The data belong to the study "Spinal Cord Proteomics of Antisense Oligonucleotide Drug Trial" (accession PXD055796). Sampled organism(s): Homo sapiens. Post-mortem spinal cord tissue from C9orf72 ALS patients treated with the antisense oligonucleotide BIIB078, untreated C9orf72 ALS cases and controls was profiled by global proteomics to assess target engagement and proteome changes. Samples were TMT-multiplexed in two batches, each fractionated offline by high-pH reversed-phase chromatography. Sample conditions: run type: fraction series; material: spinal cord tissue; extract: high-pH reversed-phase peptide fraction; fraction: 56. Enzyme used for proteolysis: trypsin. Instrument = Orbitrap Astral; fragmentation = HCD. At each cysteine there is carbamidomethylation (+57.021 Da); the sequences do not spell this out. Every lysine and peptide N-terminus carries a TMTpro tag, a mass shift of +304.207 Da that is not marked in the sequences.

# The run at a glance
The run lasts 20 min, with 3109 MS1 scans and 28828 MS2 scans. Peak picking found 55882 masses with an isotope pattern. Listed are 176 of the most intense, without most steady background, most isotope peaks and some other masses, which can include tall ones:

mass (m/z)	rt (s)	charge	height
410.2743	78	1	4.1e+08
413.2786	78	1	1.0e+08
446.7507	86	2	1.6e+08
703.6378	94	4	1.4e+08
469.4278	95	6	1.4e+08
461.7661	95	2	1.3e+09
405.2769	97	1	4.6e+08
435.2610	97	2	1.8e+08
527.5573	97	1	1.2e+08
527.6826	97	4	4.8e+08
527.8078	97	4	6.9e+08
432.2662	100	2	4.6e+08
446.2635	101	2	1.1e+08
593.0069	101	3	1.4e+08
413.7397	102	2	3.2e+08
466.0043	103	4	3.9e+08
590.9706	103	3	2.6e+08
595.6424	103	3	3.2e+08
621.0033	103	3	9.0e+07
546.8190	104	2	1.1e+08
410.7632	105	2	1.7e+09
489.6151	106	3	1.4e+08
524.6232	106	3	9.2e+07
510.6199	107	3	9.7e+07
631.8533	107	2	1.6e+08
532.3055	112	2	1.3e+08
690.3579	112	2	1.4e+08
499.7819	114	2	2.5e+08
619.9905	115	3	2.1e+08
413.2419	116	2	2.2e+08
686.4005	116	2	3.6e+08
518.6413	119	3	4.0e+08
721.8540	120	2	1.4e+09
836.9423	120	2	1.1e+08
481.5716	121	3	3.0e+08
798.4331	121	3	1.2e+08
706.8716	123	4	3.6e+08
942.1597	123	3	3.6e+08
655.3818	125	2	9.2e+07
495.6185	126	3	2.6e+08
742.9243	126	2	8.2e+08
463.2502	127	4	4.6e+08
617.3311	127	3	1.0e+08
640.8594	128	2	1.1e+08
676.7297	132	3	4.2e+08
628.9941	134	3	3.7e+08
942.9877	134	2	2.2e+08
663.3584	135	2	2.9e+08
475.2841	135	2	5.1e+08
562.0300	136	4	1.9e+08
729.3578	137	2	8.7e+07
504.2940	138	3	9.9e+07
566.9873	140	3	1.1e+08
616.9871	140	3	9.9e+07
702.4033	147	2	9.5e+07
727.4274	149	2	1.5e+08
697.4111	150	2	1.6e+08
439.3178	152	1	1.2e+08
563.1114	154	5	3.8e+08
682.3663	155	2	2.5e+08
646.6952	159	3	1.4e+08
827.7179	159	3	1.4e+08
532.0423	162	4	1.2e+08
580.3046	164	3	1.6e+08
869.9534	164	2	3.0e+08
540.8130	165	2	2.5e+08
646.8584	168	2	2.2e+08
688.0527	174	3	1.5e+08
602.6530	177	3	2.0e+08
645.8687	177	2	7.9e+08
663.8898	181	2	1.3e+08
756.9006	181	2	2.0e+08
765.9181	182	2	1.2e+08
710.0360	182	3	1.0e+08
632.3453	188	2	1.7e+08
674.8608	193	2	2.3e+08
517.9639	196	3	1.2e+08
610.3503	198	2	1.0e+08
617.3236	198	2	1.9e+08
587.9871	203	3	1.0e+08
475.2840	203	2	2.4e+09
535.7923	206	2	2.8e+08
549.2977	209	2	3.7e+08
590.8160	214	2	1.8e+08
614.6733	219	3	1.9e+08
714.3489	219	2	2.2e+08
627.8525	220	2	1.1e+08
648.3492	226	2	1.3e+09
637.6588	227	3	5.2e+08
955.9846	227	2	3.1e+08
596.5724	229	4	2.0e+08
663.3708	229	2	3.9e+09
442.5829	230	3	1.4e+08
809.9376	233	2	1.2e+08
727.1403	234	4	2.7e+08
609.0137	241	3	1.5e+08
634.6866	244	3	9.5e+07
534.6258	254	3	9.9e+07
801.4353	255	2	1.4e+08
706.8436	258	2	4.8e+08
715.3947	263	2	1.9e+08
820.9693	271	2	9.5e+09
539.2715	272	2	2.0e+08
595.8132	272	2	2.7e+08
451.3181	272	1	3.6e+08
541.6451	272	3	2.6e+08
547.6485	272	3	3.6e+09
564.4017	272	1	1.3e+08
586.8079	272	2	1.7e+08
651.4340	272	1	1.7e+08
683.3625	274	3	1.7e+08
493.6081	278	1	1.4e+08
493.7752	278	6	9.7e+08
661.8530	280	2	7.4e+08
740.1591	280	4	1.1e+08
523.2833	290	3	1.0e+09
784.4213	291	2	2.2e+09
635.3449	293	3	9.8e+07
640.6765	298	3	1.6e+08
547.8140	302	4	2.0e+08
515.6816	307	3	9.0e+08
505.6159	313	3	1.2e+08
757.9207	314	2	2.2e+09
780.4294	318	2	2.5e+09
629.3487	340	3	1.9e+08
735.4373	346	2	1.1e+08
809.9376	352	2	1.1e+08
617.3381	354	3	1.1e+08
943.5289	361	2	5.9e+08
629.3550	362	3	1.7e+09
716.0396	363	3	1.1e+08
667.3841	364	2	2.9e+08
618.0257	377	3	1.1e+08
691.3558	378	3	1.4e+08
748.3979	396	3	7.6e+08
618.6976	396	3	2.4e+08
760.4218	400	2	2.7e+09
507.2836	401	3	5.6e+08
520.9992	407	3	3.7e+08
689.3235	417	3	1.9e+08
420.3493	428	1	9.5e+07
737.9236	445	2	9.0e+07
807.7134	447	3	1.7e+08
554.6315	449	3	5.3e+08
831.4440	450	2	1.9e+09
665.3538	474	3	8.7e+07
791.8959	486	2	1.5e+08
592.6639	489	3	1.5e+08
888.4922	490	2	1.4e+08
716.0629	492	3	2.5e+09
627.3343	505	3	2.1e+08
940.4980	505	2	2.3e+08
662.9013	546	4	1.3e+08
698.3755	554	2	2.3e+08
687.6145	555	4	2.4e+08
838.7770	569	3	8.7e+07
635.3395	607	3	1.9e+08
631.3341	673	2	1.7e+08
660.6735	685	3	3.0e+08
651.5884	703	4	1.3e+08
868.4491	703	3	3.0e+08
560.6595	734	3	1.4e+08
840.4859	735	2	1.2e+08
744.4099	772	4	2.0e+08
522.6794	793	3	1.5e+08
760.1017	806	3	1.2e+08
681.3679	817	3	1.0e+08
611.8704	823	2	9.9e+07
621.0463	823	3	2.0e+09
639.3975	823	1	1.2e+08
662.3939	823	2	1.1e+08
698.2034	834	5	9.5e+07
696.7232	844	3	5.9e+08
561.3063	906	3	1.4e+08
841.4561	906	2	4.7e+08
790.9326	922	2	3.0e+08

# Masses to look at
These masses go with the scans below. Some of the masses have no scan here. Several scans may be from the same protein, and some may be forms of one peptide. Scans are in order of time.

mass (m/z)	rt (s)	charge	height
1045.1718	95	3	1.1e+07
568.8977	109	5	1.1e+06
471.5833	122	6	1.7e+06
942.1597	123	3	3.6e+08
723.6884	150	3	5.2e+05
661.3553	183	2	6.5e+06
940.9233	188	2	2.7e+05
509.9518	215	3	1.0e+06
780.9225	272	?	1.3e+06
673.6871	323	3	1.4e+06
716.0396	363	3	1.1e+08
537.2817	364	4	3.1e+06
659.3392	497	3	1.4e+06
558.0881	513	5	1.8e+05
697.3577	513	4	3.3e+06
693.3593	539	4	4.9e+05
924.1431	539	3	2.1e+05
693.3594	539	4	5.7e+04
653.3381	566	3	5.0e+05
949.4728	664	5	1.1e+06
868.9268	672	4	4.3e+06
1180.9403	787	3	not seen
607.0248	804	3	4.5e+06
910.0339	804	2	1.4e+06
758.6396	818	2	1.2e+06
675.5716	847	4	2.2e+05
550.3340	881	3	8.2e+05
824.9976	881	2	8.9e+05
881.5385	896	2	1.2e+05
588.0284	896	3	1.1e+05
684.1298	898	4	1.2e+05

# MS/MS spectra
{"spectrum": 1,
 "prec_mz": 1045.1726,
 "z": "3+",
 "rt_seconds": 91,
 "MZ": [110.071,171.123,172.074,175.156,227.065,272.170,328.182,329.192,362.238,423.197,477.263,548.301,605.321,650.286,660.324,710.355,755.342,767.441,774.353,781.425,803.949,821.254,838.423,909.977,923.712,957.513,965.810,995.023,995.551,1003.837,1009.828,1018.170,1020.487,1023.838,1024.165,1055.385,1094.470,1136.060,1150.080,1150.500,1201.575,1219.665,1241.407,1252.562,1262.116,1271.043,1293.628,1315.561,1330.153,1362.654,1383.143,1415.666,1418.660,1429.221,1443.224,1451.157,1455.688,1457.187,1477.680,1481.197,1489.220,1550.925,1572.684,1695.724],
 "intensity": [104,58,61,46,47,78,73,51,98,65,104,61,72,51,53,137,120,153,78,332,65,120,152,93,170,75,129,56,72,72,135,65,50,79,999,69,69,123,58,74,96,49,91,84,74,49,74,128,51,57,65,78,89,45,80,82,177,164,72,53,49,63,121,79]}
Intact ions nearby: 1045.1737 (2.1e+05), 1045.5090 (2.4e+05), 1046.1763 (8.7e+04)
Call: GDAGP(ox)AGPKGEP(ox)GSP(ox)GENGAP(ox)GQM(ox)GPR (confidence 20%); or GDAGPAGP(ox)KGEP(ox)GSP(ox)GENGAP(ox)GQM(ox)GPR (confidence 20%)
Localization is not certain.
Ion assignments, assuming the first: 272.170 -> y2; 329.192 -> y3; 362.238 -> b1; 423.197 -> y8++; 477.263 -> b2; 548.301 -> b3; 605.321 -> b4; 710.355 -> y7-CH4SO; 774.353 -> y7; 781.425 -> b11++; 909.977 -> b14++; 957.513 -> b15-H2O++; 995.023 -> b16++; 1023.838 -> precursor-CH4SO+++; 1136.060 -> b19-H2O++; 1293.628 -> y24++; 1315.561 -> y13; 1572.684 -> y16

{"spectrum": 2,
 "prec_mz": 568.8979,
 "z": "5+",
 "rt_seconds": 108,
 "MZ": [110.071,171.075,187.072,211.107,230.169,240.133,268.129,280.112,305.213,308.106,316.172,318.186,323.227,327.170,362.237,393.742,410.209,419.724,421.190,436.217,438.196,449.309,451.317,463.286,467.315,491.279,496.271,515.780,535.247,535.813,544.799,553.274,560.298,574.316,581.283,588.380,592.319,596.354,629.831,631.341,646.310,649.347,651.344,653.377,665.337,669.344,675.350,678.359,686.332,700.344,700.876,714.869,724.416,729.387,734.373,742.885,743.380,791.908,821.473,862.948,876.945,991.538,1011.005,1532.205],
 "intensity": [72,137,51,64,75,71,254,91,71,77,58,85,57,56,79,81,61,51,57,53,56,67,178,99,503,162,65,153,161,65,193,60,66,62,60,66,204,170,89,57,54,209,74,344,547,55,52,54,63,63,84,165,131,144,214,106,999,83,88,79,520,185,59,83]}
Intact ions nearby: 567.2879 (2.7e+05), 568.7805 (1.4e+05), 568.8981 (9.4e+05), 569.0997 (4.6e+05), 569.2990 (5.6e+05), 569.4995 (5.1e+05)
Call: none found

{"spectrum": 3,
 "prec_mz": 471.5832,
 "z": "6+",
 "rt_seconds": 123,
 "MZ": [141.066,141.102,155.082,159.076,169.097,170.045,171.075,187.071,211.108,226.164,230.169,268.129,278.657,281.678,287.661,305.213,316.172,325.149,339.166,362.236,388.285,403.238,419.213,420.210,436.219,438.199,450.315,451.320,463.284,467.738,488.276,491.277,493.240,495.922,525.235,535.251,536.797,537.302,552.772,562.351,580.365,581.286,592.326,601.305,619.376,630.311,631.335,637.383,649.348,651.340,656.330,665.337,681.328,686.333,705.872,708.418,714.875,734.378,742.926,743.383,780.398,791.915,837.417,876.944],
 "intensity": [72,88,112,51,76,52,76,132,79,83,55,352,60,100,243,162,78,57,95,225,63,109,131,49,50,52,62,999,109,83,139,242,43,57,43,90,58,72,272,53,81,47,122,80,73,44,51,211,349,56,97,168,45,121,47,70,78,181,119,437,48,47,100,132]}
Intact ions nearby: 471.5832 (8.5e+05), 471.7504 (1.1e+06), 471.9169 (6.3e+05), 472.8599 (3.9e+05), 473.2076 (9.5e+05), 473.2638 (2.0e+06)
Call: GETGPAGRP(ox)GEVGPP(ox)GPP(ox)GPAGEK (confidence 60%)
Ion assignments: 141.066 -> int(TG-H2O); 141.102 -> int(PA-CO); 155.082 -> int(GP); 159.076 -> int(TG); 169.097 -> int(PA); 171.075 -> int(P(ox)G); 187.071 -> int(GE); 211.108 -> int(PP(ox)); 226.164 -> y1++; 268.129 -> int(GPP(ox)); 281.678 -> y2-H2O++; 305.213 -> tag ion; 325.149 -> int(GPP(ox)G); 339.166 -> int(P(ox)GPA); 362.236 -> b1; 403.238 -> y5++; 436.219 -> int(PP(ox)GPA); 438.199 -> int(P(ox)GPP(ox)G); 451.320 -> y1; 463.284 -> a2; 488.276 -> y7++; 491.277 -> b2; 493.240 -> int(PP(ox)GPAG); 535.251 -> int(PP(ox)GPP(ox)G); 536.797 -> y8++; 537.302 -> y8++ 13C; 562.351 -> y2-H2O; 580.365 -> y2; 592.326 -> b3; 619.376 -> y3-H2O; 631.335 -> b4-H2O; 637.383 -> y3; 649.348 -> b4; 656.330 -> b11-H2O++; 665.337 -> b11++; 705.872 -> b12-H2O++; 708.418 -> y4; 714.875 -> b12++; 734.378 -> b13-H2O++; 743.383 -> b13++; 791.915 -> b14++; 876.944 -> b16++

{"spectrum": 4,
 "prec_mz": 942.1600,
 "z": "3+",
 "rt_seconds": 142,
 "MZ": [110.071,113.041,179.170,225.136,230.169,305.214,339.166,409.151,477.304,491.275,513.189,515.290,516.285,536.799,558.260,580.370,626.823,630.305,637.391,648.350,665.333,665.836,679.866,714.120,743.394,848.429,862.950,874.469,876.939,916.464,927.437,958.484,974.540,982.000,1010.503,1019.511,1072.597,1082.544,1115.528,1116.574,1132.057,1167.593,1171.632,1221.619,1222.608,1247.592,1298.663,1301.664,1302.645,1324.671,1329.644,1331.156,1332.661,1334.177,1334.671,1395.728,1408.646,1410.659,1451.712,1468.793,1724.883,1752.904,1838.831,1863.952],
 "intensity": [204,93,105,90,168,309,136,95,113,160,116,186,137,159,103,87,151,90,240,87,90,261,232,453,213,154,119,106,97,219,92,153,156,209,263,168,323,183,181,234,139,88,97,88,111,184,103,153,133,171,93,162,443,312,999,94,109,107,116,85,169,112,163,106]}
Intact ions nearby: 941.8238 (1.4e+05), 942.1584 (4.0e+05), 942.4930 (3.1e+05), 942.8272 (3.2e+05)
Call: GETGPAGRP(ox)GEVGPP(ox)GPP(ox)GPAGEK (confidence 35%)
Ion assignments: 305.214 -> tag ion; 339.166 -> int(P(ox)GPA); 491.275 -> b2; 536.799 -> y8++; 580.370 -> y2; 637.391 -> y3; 665.333 -> b11++; 743.394 -> b13++; 848.429 -> b15++; 874.469 -> b7; 876.939 -> b16++; 916.464 -> b17-H2O++; 982.000 -> b18++; 1010.503 -> b19++; 1072.597 -> y8; 1167.593 -> y22++; 1724.883 -> a16; 1752.904 -> b16

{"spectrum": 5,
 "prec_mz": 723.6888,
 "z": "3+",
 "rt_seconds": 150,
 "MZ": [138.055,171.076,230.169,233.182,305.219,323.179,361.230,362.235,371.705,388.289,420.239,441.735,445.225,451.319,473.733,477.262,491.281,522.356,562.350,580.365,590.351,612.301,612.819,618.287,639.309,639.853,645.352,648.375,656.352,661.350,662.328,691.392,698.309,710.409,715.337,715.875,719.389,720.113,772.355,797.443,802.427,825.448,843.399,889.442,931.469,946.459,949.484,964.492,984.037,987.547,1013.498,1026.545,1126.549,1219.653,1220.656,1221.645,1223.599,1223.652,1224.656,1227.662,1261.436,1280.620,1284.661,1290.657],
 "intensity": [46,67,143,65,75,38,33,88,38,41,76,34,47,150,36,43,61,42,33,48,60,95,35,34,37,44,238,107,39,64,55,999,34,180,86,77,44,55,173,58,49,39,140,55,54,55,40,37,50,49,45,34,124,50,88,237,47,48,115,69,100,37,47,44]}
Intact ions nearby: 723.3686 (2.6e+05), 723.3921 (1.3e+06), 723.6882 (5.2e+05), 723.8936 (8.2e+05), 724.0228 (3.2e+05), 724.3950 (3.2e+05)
Call: GP(ox)P(ox)GPM(ox)GPP(ox)GLAGPP(ox)GESGR (confidence 65%)
Ion assignments: 362.235 -> b1; 612.301 -> y13++; 618.287 -> y6; 645.352 -> b4; 698.309 -> y7-NH3; 715.337 -> y7; 772.355 -> y8; 843.399 -> y9; 889.442 -> b6; 946.459 -> b7; 1013.498 -> y11; 1126.549 -> y12; 1223.599 -> y13; 1280.620 -> y14

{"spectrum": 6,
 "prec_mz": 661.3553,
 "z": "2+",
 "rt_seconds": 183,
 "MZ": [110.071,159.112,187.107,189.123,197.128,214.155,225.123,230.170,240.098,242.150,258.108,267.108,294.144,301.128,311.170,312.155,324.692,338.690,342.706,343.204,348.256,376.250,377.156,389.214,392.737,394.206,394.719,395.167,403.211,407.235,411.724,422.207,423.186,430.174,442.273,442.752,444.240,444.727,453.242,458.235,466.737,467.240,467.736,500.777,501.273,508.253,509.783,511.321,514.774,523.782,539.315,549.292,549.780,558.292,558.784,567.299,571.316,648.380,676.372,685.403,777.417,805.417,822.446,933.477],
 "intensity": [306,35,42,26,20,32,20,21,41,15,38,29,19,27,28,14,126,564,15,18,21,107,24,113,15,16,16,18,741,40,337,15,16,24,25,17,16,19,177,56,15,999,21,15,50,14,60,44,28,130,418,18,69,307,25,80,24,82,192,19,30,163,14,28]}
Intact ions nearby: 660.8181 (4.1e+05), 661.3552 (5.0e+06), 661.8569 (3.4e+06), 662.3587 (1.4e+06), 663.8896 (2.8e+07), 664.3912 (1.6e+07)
Call: AYHEQLSVA (confidence 98%)
Ion assignments: 110.071 -> imm H; 159.112 -> int(SV-CO); 187.107 -> int(SV); 189.123 -> y2; 214.155 -> int(QL-CO); 240.098 -> int(EQ-H2O); 242.150 -> int(QL); 258.108 -> int(EQ); 267.108 -> int(HE); 301.128 -> int(YH); 348.256 -> a1; 376.250 -> b1; 377.156 -> int(HEQ-H2O); 394.206 -> b4-H2O++; 395.167 -> int(HEQ); 403.211 -> b4++; 430.174 -> int(YHE); 458.235 -> b5-H2O++; 467.240 -> b5++; 508.253 -> int(HEQL); 511.321 -> a2; 514.774 -> b6-H2O++; 523.782 -> b6++; 539.315 -> b2; 558.292 -> b7-H2O++; 558.784 -> b7-NH3++; 567.299 -> b7++; 648.380 -> a3; 676.372 -> b3; 777.417 -> a4; 805.417 -> b4; 933.477 -> b5

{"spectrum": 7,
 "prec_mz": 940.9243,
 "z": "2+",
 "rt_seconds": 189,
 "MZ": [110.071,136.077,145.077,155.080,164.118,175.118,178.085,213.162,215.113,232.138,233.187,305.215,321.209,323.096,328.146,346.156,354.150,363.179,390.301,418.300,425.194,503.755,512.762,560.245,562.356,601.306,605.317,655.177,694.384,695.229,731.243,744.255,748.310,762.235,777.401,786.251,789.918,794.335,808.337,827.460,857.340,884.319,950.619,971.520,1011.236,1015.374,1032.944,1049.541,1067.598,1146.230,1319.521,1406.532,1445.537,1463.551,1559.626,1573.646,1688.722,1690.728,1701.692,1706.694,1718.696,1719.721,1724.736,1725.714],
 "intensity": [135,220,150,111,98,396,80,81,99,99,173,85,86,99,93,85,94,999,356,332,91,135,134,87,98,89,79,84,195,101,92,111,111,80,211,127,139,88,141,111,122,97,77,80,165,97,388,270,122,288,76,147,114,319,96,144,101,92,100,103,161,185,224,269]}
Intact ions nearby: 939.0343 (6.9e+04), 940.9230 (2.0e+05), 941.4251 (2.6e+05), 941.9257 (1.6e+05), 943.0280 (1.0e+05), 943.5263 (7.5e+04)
Call: IGSCTNSSYEDMGR (confidence 99%)
Ion assignments: 136.077 -> imm Y; 175.118 -> y1; 215.113 -> y2-NH3; 232.138 -> y2; 305.215 -> tag ion; 346.156 -> y3-NH3; 363.179 -> y3; 390.301 -> a1; 418.300 -> b1; 562.356 -> b3; 857.340 -> y7; 1319.521 -> y11; 1406.532 -> y12; 1445.537 -> y13-H2O; 1463.551 -> y13; 1688.722 -> b13-H2O

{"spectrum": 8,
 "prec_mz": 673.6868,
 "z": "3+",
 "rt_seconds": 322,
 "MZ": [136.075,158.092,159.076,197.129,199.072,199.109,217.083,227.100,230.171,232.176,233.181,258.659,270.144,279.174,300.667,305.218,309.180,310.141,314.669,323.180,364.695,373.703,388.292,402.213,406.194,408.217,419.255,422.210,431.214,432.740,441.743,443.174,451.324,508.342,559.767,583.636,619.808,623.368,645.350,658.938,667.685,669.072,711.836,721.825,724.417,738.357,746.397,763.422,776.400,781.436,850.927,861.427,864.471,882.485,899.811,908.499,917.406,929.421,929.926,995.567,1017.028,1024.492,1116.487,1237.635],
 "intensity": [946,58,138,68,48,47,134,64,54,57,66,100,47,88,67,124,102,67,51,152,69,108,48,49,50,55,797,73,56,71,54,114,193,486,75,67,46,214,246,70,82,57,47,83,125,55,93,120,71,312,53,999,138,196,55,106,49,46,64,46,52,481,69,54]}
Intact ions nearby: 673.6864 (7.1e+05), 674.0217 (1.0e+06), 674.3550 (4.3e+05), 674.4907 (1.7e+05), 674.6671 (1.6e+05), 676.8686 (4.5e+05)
Call: NPETDYLTGTDGK (confidence 99%)
Ion assignments: 136.075 -> imm Y; 159.076 -> int(TG); 199.072 -> int(TD-H2O); 199.109 -> int(PE-CO); 217.083 -> int(TD); 227.100 -> int(PE); 419.255 -> b1; 432.740 -> y6-H2O++; 441.743 -> y6++; 443.174 -> int(PETD); 451.324 -> y1; 508.342 -> y2; 623.368 -> y3; 645.350 -> b3; 667.685 -> precursor-H2O+++; 724.417 -> y4; 746.397 -> b4; 763.422 -> y5-H2O; 781.436 -> y5; 861.427 -> b5; 864.471 -> y6-H2O; 882.485 -> y6; 995.567 -> y7; 1024.492 -> b6

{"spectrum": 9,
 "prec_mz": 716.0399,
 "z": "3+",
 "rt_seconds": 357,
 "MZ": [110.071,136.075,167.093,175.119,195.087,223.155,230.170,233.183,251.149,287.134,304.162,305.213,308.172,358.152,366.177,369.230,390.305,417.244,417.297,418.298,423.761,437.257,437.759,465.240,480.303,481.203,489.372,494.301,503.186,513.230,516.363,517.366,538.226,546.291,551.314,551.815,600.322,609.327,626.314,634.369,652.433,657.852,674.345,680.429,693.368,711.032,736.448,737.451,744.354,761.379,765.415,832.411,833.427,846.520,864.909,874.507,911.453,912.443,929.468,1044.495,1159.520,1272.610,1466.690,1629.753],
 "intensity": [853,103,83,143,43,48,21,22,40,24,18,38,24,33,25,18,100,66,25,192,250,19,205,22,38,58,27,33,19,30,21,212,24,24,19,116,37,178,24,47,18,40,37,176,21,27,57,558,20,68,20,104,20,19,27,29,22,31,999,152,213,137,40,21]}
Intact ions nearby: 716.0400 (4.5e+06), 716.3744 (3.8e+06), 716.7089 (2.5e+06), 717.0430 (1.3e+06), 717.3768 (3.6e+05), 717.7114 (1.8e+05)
Call: IVYGHLDDPASQEIER (confidence 99%)
Ion assignments: 110.071 -> imm H; 136.075 -> imm Y; 167.093 -> int(GH-CO); 175.119 -> y1; 195.087 -> int(GH); 223.155 -> int(HL-CO); 251.149 -> int(HL); 287.134 -> y2-NH3; 304.162 -> y2; 305.213 -> tag ion; 308.172 -> int(GHL); 358.152 -> int(YGH); 366.177 -> int(HLD); 390.305 -> a1; 417.244 -> y3; 418.298 -> b1; 437.759 -> b5++; 465.240 -> y8++; 481.203 -> int(HLDD); 489.372 -> a2; 494.301 -> b6++; 513.230 -> int(PASQE); 517.366 -> b2; 546.291 -> y4; 551.815 -> b7++; 600.322 -> b8-H2O++; 609.327 -> b8++; 626.314 -> int(PASQEI); 652.433 -> a3; 657.852 -> b9++; 674.345 -> y5; 680.429 -> b3; 693.368 -> b10++; 737.451 -> b4; 744.354 -> y6-NH3; 761.379 -> y6; 832.411 -> y7; 846.520 -> a5; 864.909 -> y15++; 874.507 -> b5; 911.453 -> y8-H2O; 912.443 -> y8-NH3; 929.468 -> y8; 1044.495 -> y9; 1159.520 -> y10; 1272.610 -> y11; 1466.690 -> y13; 1629.753 -> y14

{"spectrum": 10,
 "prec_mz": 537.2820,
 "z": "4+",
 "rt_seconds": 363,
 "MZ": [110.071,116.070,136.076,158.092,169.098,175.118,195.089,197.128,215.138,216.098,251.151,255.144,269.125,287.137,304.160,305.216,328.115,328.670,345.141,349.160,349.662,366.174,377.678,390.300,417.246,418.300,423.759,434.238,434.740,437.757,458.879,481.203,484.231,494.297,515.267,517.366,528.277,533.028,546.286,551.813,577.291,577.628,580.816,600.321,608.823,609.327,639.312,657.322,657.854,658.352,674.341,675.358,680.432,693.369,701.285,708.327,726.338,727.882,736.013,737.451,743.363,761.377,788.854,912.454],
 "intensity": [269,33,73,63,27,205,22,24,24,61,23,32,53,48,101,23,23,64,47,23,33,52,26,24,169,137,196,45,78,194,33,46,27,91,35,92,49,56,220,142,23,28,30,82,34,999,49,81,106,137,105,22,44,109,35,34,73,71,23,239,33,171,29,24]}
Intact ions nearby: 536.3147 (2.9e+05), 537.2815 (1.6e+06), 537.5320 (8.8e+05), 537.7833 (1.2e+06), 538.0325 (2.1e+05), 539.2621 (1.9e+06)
The same neutral mass as scan 9, in a different charge state and at about the same time. The peaks in common include scan 9's b9++, b10++, y1, y2, y3, y4, y5 and y6.
Call: IVYGHLDDPASQEIER (confidence 99%)
Ion assignments: 110.071 -> imm H; 136.076 -> imm Y; 158.092 -> y1-NH3; 169.098 -> int(PA); 175.118 -> y1; 195.089 -> int(GH); 216.098 -> int(SQ); 251.151 -> int(HL); 287.137 -> y2-NH3; 304.160 -> y2; 305.216 -> tag ion; 328.115 -> int(DDP); 328.670 -> y5-H2O++; 345.141 -> int(SQE); 366.174 -> int(HLD); 390.300 -> a1; 417.246 -> y3; 418.300 -> b1; 437.757 -> b5++; 481.203 -> int(HLDD); 494.297 -> b6++; 517.366 -> b2; 528.277 -> y4-H2O; 533.028 -> precursor-NH3++++; 546.286 -> y4; 551.813 -> b7++; 600.321 -> b8-H2O++; 609.327 -> b8++; 657.322 -> y5-NH3; 657.854 -> b9++; 658.352 -> b9++ 13C; 674.341 -> y5; 680.432 -> b3; 693.369 -> b10++; 727.882 -> b11-H2O++; 737.451 -> b4; 743.363 -> y6-H2O; 761.377 -> y6

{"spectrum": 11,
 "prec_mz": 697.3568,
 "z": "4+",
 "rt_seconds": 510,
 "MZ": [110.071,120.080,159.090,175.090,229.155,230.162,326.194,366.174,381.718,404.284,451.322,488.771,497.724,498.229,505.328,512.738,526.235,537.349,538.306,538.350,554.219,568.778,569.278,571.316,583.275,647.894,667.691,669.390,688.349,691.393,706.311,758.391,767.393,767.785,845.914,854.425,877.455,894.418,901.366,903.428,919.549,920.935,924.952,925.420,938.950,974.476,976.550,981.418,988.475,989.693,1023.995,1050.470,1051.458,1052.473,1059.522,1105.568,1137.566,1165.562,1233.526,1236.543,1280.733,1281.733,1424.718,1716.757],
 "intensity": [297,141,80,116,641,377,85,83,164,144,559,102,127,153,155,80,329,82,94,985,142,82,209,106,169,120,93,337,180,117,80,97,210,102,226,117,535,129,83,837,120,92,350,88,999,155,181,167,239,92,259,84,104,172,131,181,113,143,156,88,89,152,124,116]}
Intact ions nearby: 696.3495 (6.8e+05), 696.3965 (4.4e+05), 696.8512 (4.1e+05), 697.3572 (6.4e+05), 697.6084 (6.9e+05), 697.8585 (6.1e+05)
Call: VTGEADVEFATHEDAVAAMSK (confidence 90%)
Ion assignments: 110.071 -> imm H; 120.080 -> imm F; 326.194 -> y3-H2O++; 404.284 -> b1; 451.322 -> y1; 505.328 -> b2; 538.350 -> y2; 669.390 -> y3; 691.393 -> b4; 845.914 -> b13++; 877.455 -> b6; 894.418 -> b14-H2O++; 903.428 -> b14++; 938.950 -> b15++; 988.475 -> b16++; 1023.995 -> b17++; 1059.522 -> b18++; 1105.568 -> b8; 1424.718 -> b11

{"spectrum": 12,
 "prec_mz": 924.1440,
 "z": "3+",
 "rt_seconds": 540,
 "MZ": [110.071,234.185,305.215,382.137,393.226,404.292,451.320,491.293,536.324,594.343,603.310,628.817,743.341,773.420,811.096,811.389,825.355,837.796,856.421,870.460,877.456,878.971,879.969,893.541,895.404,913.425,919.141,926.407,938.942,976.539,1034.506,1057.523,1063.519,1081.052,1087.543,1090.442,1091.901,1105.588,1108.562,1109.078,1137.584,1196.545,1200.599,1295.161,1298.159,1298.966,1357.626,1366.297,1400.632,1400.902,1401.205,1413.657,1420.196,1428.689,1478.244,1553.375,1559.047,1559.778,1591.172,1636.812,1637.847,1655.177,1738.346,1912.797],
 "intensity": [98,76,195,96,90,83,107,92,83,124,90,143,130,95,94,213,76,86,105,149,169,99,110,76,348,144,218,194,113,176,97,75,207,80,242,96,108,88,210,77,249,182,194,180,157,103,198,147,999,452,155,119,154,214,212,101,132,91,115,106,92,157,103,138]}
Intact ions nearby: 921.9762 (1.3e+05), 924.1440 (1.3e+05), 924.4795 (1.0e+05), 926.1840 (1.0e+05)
Call: VTGEADVEFATHEDAVAAMAK (confidence 90%)
Ion assignments: 110.071 -> imm H; 305.215 -> tag ion; 451.320 -> y1; 877.456 -> b6; 938.942 -> b15++; 976.539 -> b7; 1087.543 -> b8-H2O; 1105.588 -> b8

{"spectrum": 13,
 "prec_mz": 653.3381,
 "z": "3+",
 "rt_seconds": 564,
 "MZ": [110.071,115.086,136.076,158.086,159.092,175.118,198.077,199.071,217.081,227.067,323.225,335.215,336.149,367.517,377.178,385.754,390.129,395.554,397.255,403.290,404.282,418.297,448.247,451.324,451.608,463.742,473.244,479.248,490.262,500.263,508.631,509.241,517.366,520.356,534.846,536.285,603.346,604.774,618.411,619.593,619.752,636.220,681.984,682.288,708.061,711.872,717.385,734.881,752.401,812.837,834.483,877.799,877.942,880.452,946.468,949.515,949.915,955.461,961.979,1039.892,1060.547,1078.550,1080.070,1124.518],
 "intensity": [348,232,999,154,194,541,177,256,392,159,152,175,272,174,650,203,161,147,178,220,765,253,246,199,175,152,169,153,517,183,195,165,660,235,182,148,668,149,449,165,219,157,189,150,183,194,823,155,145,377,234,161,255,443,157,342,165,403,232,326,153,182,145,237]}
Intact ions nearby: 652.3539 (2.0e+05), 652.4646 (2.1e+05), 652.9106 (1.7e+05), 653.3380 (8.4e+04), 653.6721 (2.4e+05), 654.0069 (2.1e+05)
Call: VLTSEDEYNLLSDR (confidence 99%)
Ion assignments: 136.076 -> imm Y; 175.118 -> y1; 199.071 -> int(SE-H2O); 217.081 -> int(SE); 377.178 -> y3; 404.282 -> b1; 490.262 -> y4; 517.366 -> b2; 603.346 -> y5; 618.411 -> b3; 717.385 -> y6; 834.483 -> b5; 880.452 -> y7; 949.515 -> b6; 1060.547 -> b7-H2O; 1078.550 -> b7; 1124.518 -> y9

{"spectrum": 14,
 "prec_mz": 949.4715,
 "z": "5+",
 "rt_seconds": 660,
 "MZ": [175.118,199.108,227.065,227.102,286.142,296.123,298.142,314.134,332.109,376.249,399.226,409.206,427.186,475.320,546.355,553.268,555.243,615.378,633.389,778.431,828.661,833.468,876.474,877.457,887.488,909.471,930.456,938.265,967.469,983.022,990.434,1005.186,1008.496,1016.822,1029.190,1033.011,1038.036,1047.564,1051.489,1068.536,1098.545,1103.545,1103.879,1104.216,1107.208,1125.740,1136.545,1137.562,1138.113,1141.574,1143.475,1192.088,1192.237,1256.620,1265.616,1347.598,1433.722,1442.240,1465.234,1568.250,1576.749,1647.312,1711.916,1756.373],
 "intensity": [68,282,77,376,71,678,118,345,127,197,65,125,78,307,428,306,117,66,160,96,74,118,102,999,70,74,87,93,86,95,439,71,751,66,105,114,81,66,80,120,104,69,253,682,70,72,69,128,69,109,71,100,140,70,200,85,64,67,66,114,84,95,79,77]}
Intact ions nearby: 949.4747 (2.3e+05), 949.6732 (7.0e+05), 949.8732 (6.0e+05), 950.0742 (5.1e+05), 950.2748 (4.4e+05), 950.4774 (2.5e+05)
Call: AVASEDMPESLPEAEQLLQQHAGIKDEIDGHQDSYQR (confidence 90%)
Ion assignments: 175.118 -> y1; 199.108 -> int(PE-CO); 227.102 -> int(PE); 296.123 -> int(PES-H2O); 314.134 -> int(PES); 332.109 -> int(SED); 376.249 -> b1; 475.320 -> b2; 546.355 -> b3; 553.268 -> y4; 615.378 -> b4-H2O; 633.389 -> b4; 877.457 -> b6; 990.434 -> y8; 1008.496 -> b7; 1033.011 -> y15++; 1068.536 -> y16++; 1103.879 -> y26+++; 1104.216 -> y26+++ 13C; 1141.574 -> y27+++; 1192.088 -> y18-H2O++; 1256.620 -> y19-NH3++; 1347.598 -> y11; 1433.722 -> y22-NH3++; 1442.240 -> y22++

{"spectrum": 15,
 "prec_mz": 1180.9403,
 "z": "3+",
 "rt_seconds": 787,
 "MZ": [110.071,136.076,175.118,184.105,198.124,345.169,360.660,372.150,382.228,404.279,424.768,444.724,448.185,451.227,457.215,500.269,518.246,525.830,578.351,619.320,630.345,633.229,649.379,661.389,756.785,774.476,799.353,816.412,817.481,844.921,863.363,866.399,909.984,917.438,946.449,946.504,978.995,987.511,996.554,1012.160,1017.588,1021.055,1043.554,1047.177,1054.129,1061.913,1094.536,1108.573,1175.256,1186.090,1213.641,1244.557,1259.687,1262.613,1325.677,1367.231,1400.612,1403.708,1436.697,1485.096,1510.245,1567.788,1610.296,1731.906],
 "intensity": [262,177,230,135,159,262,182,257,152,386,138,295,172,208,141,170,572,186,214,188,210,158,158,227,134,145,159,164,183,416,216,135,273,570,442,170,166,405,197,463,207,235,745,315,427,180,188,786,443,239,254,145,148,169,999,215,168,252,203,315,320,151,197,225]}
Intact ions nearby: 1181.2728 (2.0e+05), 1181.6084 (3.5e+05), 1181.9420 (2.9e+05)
Call: QAEAILSNQEYTLAHLEPPDSLEAAEAGIR (confidence 60%)
Ion assignments: 110.071 -> imm H; 136.076 -> imm Y; 175.118 -> y1; 372.150 -> int(NQE); 451.227 -> int(AHLE); 816.412 -> y8; 978.995 -> b15-NH3++; 987.511 -> b15++; 1017.588 -> b7; 1108.573 -> b17++; 1175.256 -> precursor-NH3+++; 1259.687 -> b9; 1262.613 -> y23++; 1436.697 -> y14-H2O; 1510.245 -> y28-H2O++; 1567.788 -> y15

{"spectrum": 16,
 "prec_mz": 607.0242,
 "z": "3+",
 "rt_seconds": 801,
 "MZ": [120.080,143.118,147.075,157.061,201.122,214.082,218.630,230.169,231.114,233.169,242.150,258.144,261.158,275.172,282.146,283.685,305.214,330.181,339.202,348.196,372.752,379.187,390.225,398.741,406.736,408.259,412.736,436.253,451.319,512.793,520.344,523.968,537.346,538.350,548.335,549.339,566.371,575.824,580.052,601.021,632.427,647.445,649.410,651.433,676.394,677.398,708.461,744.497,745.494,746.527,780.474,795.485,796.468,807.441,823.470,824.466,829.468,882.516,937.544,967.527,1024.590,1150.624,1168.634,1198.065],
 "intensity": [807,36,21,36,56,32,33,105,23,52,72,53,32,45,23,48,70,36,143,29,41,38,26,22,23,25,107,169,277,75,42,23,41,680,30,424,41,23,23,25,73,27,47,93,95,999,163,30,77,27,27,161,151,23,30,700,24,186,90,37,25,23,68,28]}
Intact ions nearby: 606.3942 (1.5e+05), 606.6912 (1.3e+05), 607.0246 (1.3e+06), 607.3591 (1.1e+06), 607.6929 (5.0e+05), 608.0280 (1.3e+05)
Call: MLQFISSGLSK (confidence 99%)
Ion assignments: 120.080 -> imm F; 201.122 -> int(IS); 242.150 -> int(LQ); 258.144 -> int(SGL); 261.158 -> int(FI); 305.214 -> tag ion; 408.259 -> a1; 436.253 -> b1; 451.319 -> y1; 520.344 -> y2-H2O; 538.350 -> y2; 549.339 -> b2; 601.021 -> precursor-H2O+++; 649.410 -> a3; 651.433 -> y3; 677.398 -> b3; 708.461 -> y4; 795.485 -> y5; 796.468 -> a4; 807.441 -> b4-NH3; 824.466 -> b4; 882.516 -> y6; 937.544 -> b5; 1024.590 -> b6; 1150.624 -> b8-H2O; 1168.634 -> b8

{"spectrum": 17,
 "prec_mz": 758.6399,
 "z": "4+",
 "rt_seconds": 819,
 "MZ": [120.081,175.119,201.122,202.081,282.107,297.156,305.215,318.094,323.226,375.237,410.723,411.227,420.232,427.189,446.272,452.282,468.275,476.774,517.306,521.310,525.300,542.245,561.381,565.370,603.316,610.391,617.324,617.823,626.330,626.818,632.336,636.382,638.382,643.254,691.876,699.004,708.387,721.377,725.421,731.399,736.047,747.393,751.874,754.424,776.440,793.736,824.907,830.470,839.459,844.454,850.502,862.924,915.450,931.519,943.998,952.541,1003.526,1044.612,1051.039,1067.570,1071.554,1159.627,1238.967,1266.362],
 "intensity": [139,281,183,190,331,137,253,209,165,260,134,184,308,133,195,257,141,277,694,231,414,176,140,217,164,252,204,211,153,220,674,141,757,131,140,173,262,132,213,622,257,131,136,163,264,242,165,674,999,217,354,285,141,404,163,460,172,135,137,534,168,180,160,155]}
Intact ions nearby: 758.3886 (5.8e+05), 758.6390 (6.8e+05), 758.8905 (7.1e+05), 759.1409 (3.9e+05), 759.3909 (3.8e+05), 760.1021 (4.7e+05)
Call: YGISNIDTTIEGTSDDLTVVDAASLR with an M+1 precursor (confidence 99%)
Ion assignments: 175.119 -> y1; 201.122 -> int(IS); 202.081 -> int(SN); 305.215 -> tag ion; 318.094 -> int(SDD); 375.237 -> y3; 446.272 -> y4; 468.275 -> b1; 517.306 -> y5; 525.300 -> b2; 610.391 -> a3; 632.336 -> y6; 638.382 -> b3; 725.421 -> b4; 731.399 -> y7; 751.874 -> y15-NH3++; 824.907 -> y16++; 830.470 -> y8; 839.459 -> b5; 931.519 -> y9; 952.541 -> b6; 1044.612 -> y10; 1067.570 -> b7; 1159.627 -> y11

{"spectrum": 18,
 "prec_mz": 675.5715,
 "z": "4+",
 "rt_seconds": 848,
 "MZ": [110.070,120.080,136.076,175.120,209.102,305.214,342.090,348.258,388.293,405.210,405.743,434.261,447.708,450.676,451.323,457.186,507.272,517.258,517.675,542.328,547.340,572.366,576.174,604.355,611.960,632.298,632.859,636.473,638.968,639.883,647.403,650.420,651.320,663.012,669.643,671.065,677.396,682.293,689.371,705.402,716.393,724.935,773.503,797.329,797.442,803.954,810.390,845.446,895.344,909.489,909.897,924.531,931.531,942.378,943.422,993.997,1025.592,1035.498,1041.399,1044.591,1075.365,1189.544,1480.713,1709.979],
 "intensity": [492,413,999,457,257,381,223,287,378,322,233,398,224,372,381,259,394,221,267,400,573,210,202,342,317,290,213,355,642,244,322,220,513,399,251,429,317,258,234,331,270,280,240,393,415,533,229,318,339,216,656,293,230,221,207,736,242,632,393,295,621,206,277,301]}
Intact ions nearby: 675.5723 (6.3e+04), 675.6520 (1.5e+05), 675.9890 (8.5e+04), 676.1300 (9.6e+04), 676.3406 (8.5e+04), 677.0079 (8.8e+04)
Call: ELYTLLNENYVEDDDNMFR with an M+2 precursor (confidence 90%)
Ion assignments: 120.080 -> imm F; 136.076 -> imm Y; 175.120 -> y1; 305.214 -> tag ion; 434.261 -> b1; 547.340 -> b2; 682.293 -> y5; 797.329 -> y6; 924.531 -> b5; 1041.399 -> y8

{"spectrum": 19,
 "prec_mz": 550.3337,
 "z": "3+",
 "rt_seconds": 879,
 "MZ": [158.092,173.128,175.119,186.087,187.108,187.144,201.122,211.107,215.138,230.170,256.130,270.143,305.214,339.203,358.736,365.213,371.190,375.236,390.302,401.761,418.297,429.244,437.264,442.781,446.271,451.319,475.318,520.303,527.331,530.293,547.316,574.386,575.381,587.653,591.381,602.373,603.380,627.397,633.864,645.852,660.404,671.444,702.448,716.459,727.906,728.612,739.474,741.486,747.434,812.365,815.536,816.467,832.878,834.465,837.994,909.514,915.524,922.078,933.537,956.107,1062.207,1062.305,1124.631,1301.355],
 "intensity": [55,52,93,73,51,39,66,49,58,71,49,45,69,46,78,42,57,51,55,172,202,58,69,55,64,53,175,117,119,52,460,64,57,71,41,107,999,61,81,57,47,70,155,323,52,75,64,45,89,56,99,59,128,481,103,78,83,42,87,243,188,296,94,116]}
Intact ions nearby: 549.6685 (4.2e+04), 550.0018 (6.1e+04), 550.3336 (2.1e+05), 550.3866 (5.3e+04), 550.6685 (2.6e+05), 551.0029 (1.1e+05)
Call: IGQIVSSITASLR (confidence 99%)
Ion assignments: 158.092 -> y1-NH3; 173.128 -> int(SI-CO); 175.119 -> y1; 186.087 -> int(GQ); 187.108 -> int(VS); 187.144 -> int(IT-CO); 201.122 -> int(SI); 215.138 -> int(IT); 305.214 -> tag ion; 365.213 -> y7-H2O++; 375.236 -> y3; 390.302 -> a1; 418.297 -> b1; 429.244 -> y4-NH3; 446.271 -> y4; 475.318 -> b2; 530.293 -> y5-NH3; 547.316 -> y5; 575.381 -> a3; 603.380 -> b3; 660.404 -> y6; 716.459 -> b4; 747.434 -> y7; 815.536 -> b5; 816.467 -> y8-H2O; 834.465 -> y8; 915.524 -> y9-H2O; 933.537 -> y9

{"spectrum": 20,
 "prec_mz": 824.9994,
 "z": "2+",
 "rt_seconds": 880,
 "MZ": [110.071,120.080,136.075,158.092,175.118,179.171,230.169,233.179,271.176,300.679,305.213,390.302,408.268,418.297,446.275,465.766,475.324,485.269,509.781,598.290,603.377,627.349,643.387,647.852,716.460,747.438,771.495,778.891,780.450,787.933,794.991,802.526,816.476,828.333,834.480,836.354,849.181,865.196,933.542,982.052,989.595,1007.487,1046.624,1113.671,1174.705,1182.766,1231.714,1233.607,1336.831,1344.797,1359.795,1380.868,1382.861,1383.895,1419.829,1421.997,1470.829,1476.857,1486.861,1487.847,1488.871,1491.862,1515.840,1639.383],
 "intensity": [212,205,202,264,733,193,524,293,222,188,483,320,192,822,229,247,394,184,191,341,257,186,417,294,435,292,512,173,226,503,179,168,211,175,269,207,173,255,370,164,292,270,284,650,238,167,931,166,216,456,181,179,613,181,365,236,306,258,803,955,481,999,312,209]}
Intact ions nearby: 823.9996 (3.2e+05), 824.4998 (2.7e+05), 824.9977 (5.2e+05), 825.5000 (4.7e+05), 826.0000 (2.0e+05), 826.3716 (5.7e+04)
Same neutral mass as scan 19, in a different charge state and at about the same time. Shared peaks include that scan's b2, b3, b4, y1, y4, y7, y8 and y9.
Call: IGQIVSSITASLR (confidence 99%)
Ion assignments: 158.092 -> y1-NH3; 175.118 -> y1; 271.176 -> y2-NH3; 305.213 -> tag ion; 390.302 -> a1; 418.297 -> b1; 446.275 -> y4; 475.324 -> b2; 603.377 -> b3; 643.387 -> y6-NH3; 716.460 -> b4; 747.438 -> y7; 816.476 -> precursor-NH3++; 834.480 -> y8; 933.542 -> y9; 989.595 -> b7; 1046.624 -> y10; 1231.714 -> y12

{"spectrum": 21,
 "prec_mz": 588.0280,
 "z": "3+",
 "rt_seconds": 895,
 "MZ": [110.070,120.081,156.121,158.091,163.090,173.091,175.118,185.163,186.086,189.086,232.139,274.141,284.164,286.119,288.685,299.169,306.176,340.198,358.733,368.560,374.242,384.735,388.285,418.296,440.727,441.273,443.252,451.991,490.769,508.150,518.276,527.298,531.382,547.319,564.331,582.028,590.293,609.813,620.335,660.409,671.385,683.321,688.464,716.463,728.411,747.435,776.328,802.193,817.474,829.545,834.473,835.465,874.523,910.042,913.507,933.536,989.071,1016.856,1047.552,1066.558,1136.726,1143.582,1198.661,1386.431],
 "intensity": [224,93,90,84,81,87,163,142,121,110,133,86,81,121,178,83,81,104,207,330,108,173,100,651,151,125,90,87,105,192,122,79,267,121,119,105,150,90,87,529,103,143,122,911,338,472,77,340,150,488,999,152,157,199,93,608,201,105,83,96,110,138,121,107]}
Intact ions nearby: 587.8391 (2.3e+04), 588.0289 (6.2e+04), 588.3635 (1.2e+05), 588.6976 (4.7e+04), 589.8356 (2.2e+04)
Against scan 20, this peptide measures about 113.08 Da heavier. The peaks in common include scan 20's b1, y1, y7, y8 and y9. Shifted by that mass: scan 20's b3 to 716.463 (b4 here), b4 to 829.545 (b5 here).
Call: LIGQIVSSITASLR (confidence 99%)
Ion assignments: 158.091 -> y1-NH3; 173.091 -> int(TA); 175.118 -> y1; 186.086 -> int(GQ); 274.141 -> int(VSS); 299.169 -> int(IGQ); 418.296 -> b1; 531.382 -> b2; 547.319 -> y5; 582.028 -> precursor-H2O+++; 660.409 -> y6; 688.464 -> a4; 716.463 -> b4; 747.435 -> y7; 829.545 -> b5; 834.473 -> y8; 933.536 -> y9

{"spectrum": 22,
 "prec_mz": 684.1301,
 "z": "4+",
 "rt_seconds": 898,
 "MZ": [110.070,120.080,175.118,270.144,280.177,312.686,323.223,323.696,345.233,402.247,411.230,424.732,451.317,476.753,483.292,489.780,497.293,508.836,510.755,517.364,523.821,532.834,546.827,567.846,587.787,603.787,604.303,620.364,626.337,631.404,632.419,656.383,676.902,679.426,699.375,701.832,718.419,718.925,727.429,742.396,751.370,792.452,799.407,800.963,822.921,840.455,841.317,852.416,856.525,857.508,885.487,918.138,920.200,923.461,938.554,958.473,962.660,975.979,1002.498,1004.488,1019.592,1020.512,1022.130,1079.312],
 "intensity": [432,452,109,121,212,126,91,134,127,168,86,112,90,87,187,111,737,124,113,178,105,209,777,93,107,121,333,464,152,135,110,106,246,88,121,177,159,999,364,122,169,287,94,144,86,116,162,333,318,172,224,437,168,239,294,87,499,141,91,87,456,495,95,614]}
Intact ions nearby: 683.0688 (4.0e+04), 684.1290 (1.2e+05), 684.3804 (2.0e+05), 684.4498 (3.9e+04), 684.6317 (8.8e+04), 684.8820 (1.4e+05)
Call: LVNPQHVFLTFLPATFSDVQR (confidence 99%)
Ion assignments: 110.070 -> imm H; 120.080 -> imm F; 175.118 -> y1; 270.144 -> int(PAT); 402.247 -> y3; 497.293 -> b6++; 510.755 -> y9++; 517.364 -> b2; 546.827 -> b7++; 604.303 -> y5; 620.364 -> b8++; 631.404 -> b3; 676.902 -> b9++; 718.419 -> b10-H2O++; 718.925 -> b10-NH3++; 727.429 -> b10++; 751.370 -> y6; 792.452 -> b11-NH3++; 800.963 -> b11++; 852.416 -> y7; 856.525 -> b5; 857.508 -> b12++; 923.461 -> y8; 1002.498 -> y9-H2O; 1020.512 -> y9

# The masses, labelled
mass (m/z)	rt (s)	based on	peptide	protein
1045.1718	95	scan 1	GDAGP(ox)AGPKGEP(ox)GSP(ox)GENGAP(ox)GQM(ox)GPR (only a guess)	COL1A1, if the peptide is right
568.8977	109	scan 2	unassigned	-
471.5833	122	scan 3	GETGPAGRP(ox)GEVGPP(ox)GPP(ox)GPAGEK (uncertain)	COL1A1, if the peptide is right
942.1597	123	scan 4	GETGPAGRP(ox)GEVGPP(ox)GPP(ox)GPAGEK (only a guess)	COL1A1, if the peptide is right
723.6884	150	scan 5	GP(ox)P(ox)GPM(ox)GPP(ox)GLAGPP(ox)GESGR (uncertain)	COL1A1, if the peptide is right
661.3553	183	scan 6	AYHEQLSVA	TUBA1A (or a close relative)
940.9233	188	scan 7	IGSCTNSSYEDMGR	ACO2
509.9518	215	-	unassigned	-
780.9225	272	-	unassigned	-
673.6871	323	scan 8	NPETDYLTGTDGK	ACO2
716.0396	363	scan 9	IVYGHLDDPASQEIER	ACO2
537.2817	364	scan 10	IVYGHLDDPASQEIER	ACO2
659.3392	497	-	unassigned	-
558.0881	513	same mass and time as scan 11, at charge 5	VTGEADVEFATHEDAVAAMSK	-
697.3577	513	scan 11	VTGEADVEFATHEDAVAAMSK	-
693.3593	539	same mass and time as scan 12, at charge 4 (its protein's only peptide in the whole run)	VTGEADVEFATHEDAVAAMAK	HNRNPH2 (rests on one peptide)
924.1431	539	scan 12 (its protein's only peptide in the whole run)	VTGEADVEFATHEDAVAAMAK	HNRNPH2 (rests on one peptide)
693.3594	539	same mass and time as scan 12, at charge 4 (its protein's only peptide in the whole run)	VTGEADVEFATHEDAVAAMAK	HNRNPH2 (rests on one peptide)
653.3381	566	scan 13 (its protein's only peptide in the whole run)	VLTSEDEYNLLSDR	NIBAN1 (rests on one peptide)
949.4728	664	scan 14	AVASEDMPESLPEAEQLLQQHAGIKDEIDGHQDSYQR	SPTB
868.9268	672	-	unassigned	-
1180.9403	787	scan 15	QAEAILSNQEYTLAHLEPPDSLEAAEAGIR (uncertain)	SPTB, if the peptide is right
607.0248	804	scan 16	MLQFISSGLSK	ACO2
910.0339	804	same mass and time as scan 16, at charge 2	MLQFISSGLSK	ACO2
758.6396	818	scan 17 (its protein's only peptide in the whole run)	YGISNIDTTIEGTSDDLTVVDAASLR with an M+1 precursor	MFF (rests on one peptide)
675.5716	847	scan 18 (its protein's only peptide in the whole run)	ELYTLLNENYVEDDDNMFR with an M+2 precursor	NMT1 (or a close relative) (rests on one peptide)
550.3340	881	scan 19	IGQIVSSITASLR	TUBA1A (or a close relative)
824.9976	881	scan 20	IGQIVSSITASLR	TUBA1A (or a close relative)
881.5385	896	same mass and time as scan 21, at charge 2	LIGQIVSSITASLR	TUBA1A (or a close relative)
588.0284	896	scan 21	LIGQIVSSITASLR	TUBA1A (or a close relative)
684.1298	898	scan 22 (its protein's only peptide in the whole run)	LVNPQHVFLTFLPATFSDVQR	SZT2 (rests on one peptide)

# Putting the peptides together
- Scans 6, 19, 20 and 21: 3 peptides of Tubulin alpha-1A chain (TUBA1A, Q71U36). These scans cover residues 230-243 and 281-289 of its 451 residues. Each could also come from a close relative.
- Scans 7, 8, 9, 10 and 16: 4 peptides of Aconitate hydratase, mitochondrial (ACO2, Q99798). These scans cover residues 69-84, 107-117, 382-395 and 508-520 of its 780 residues.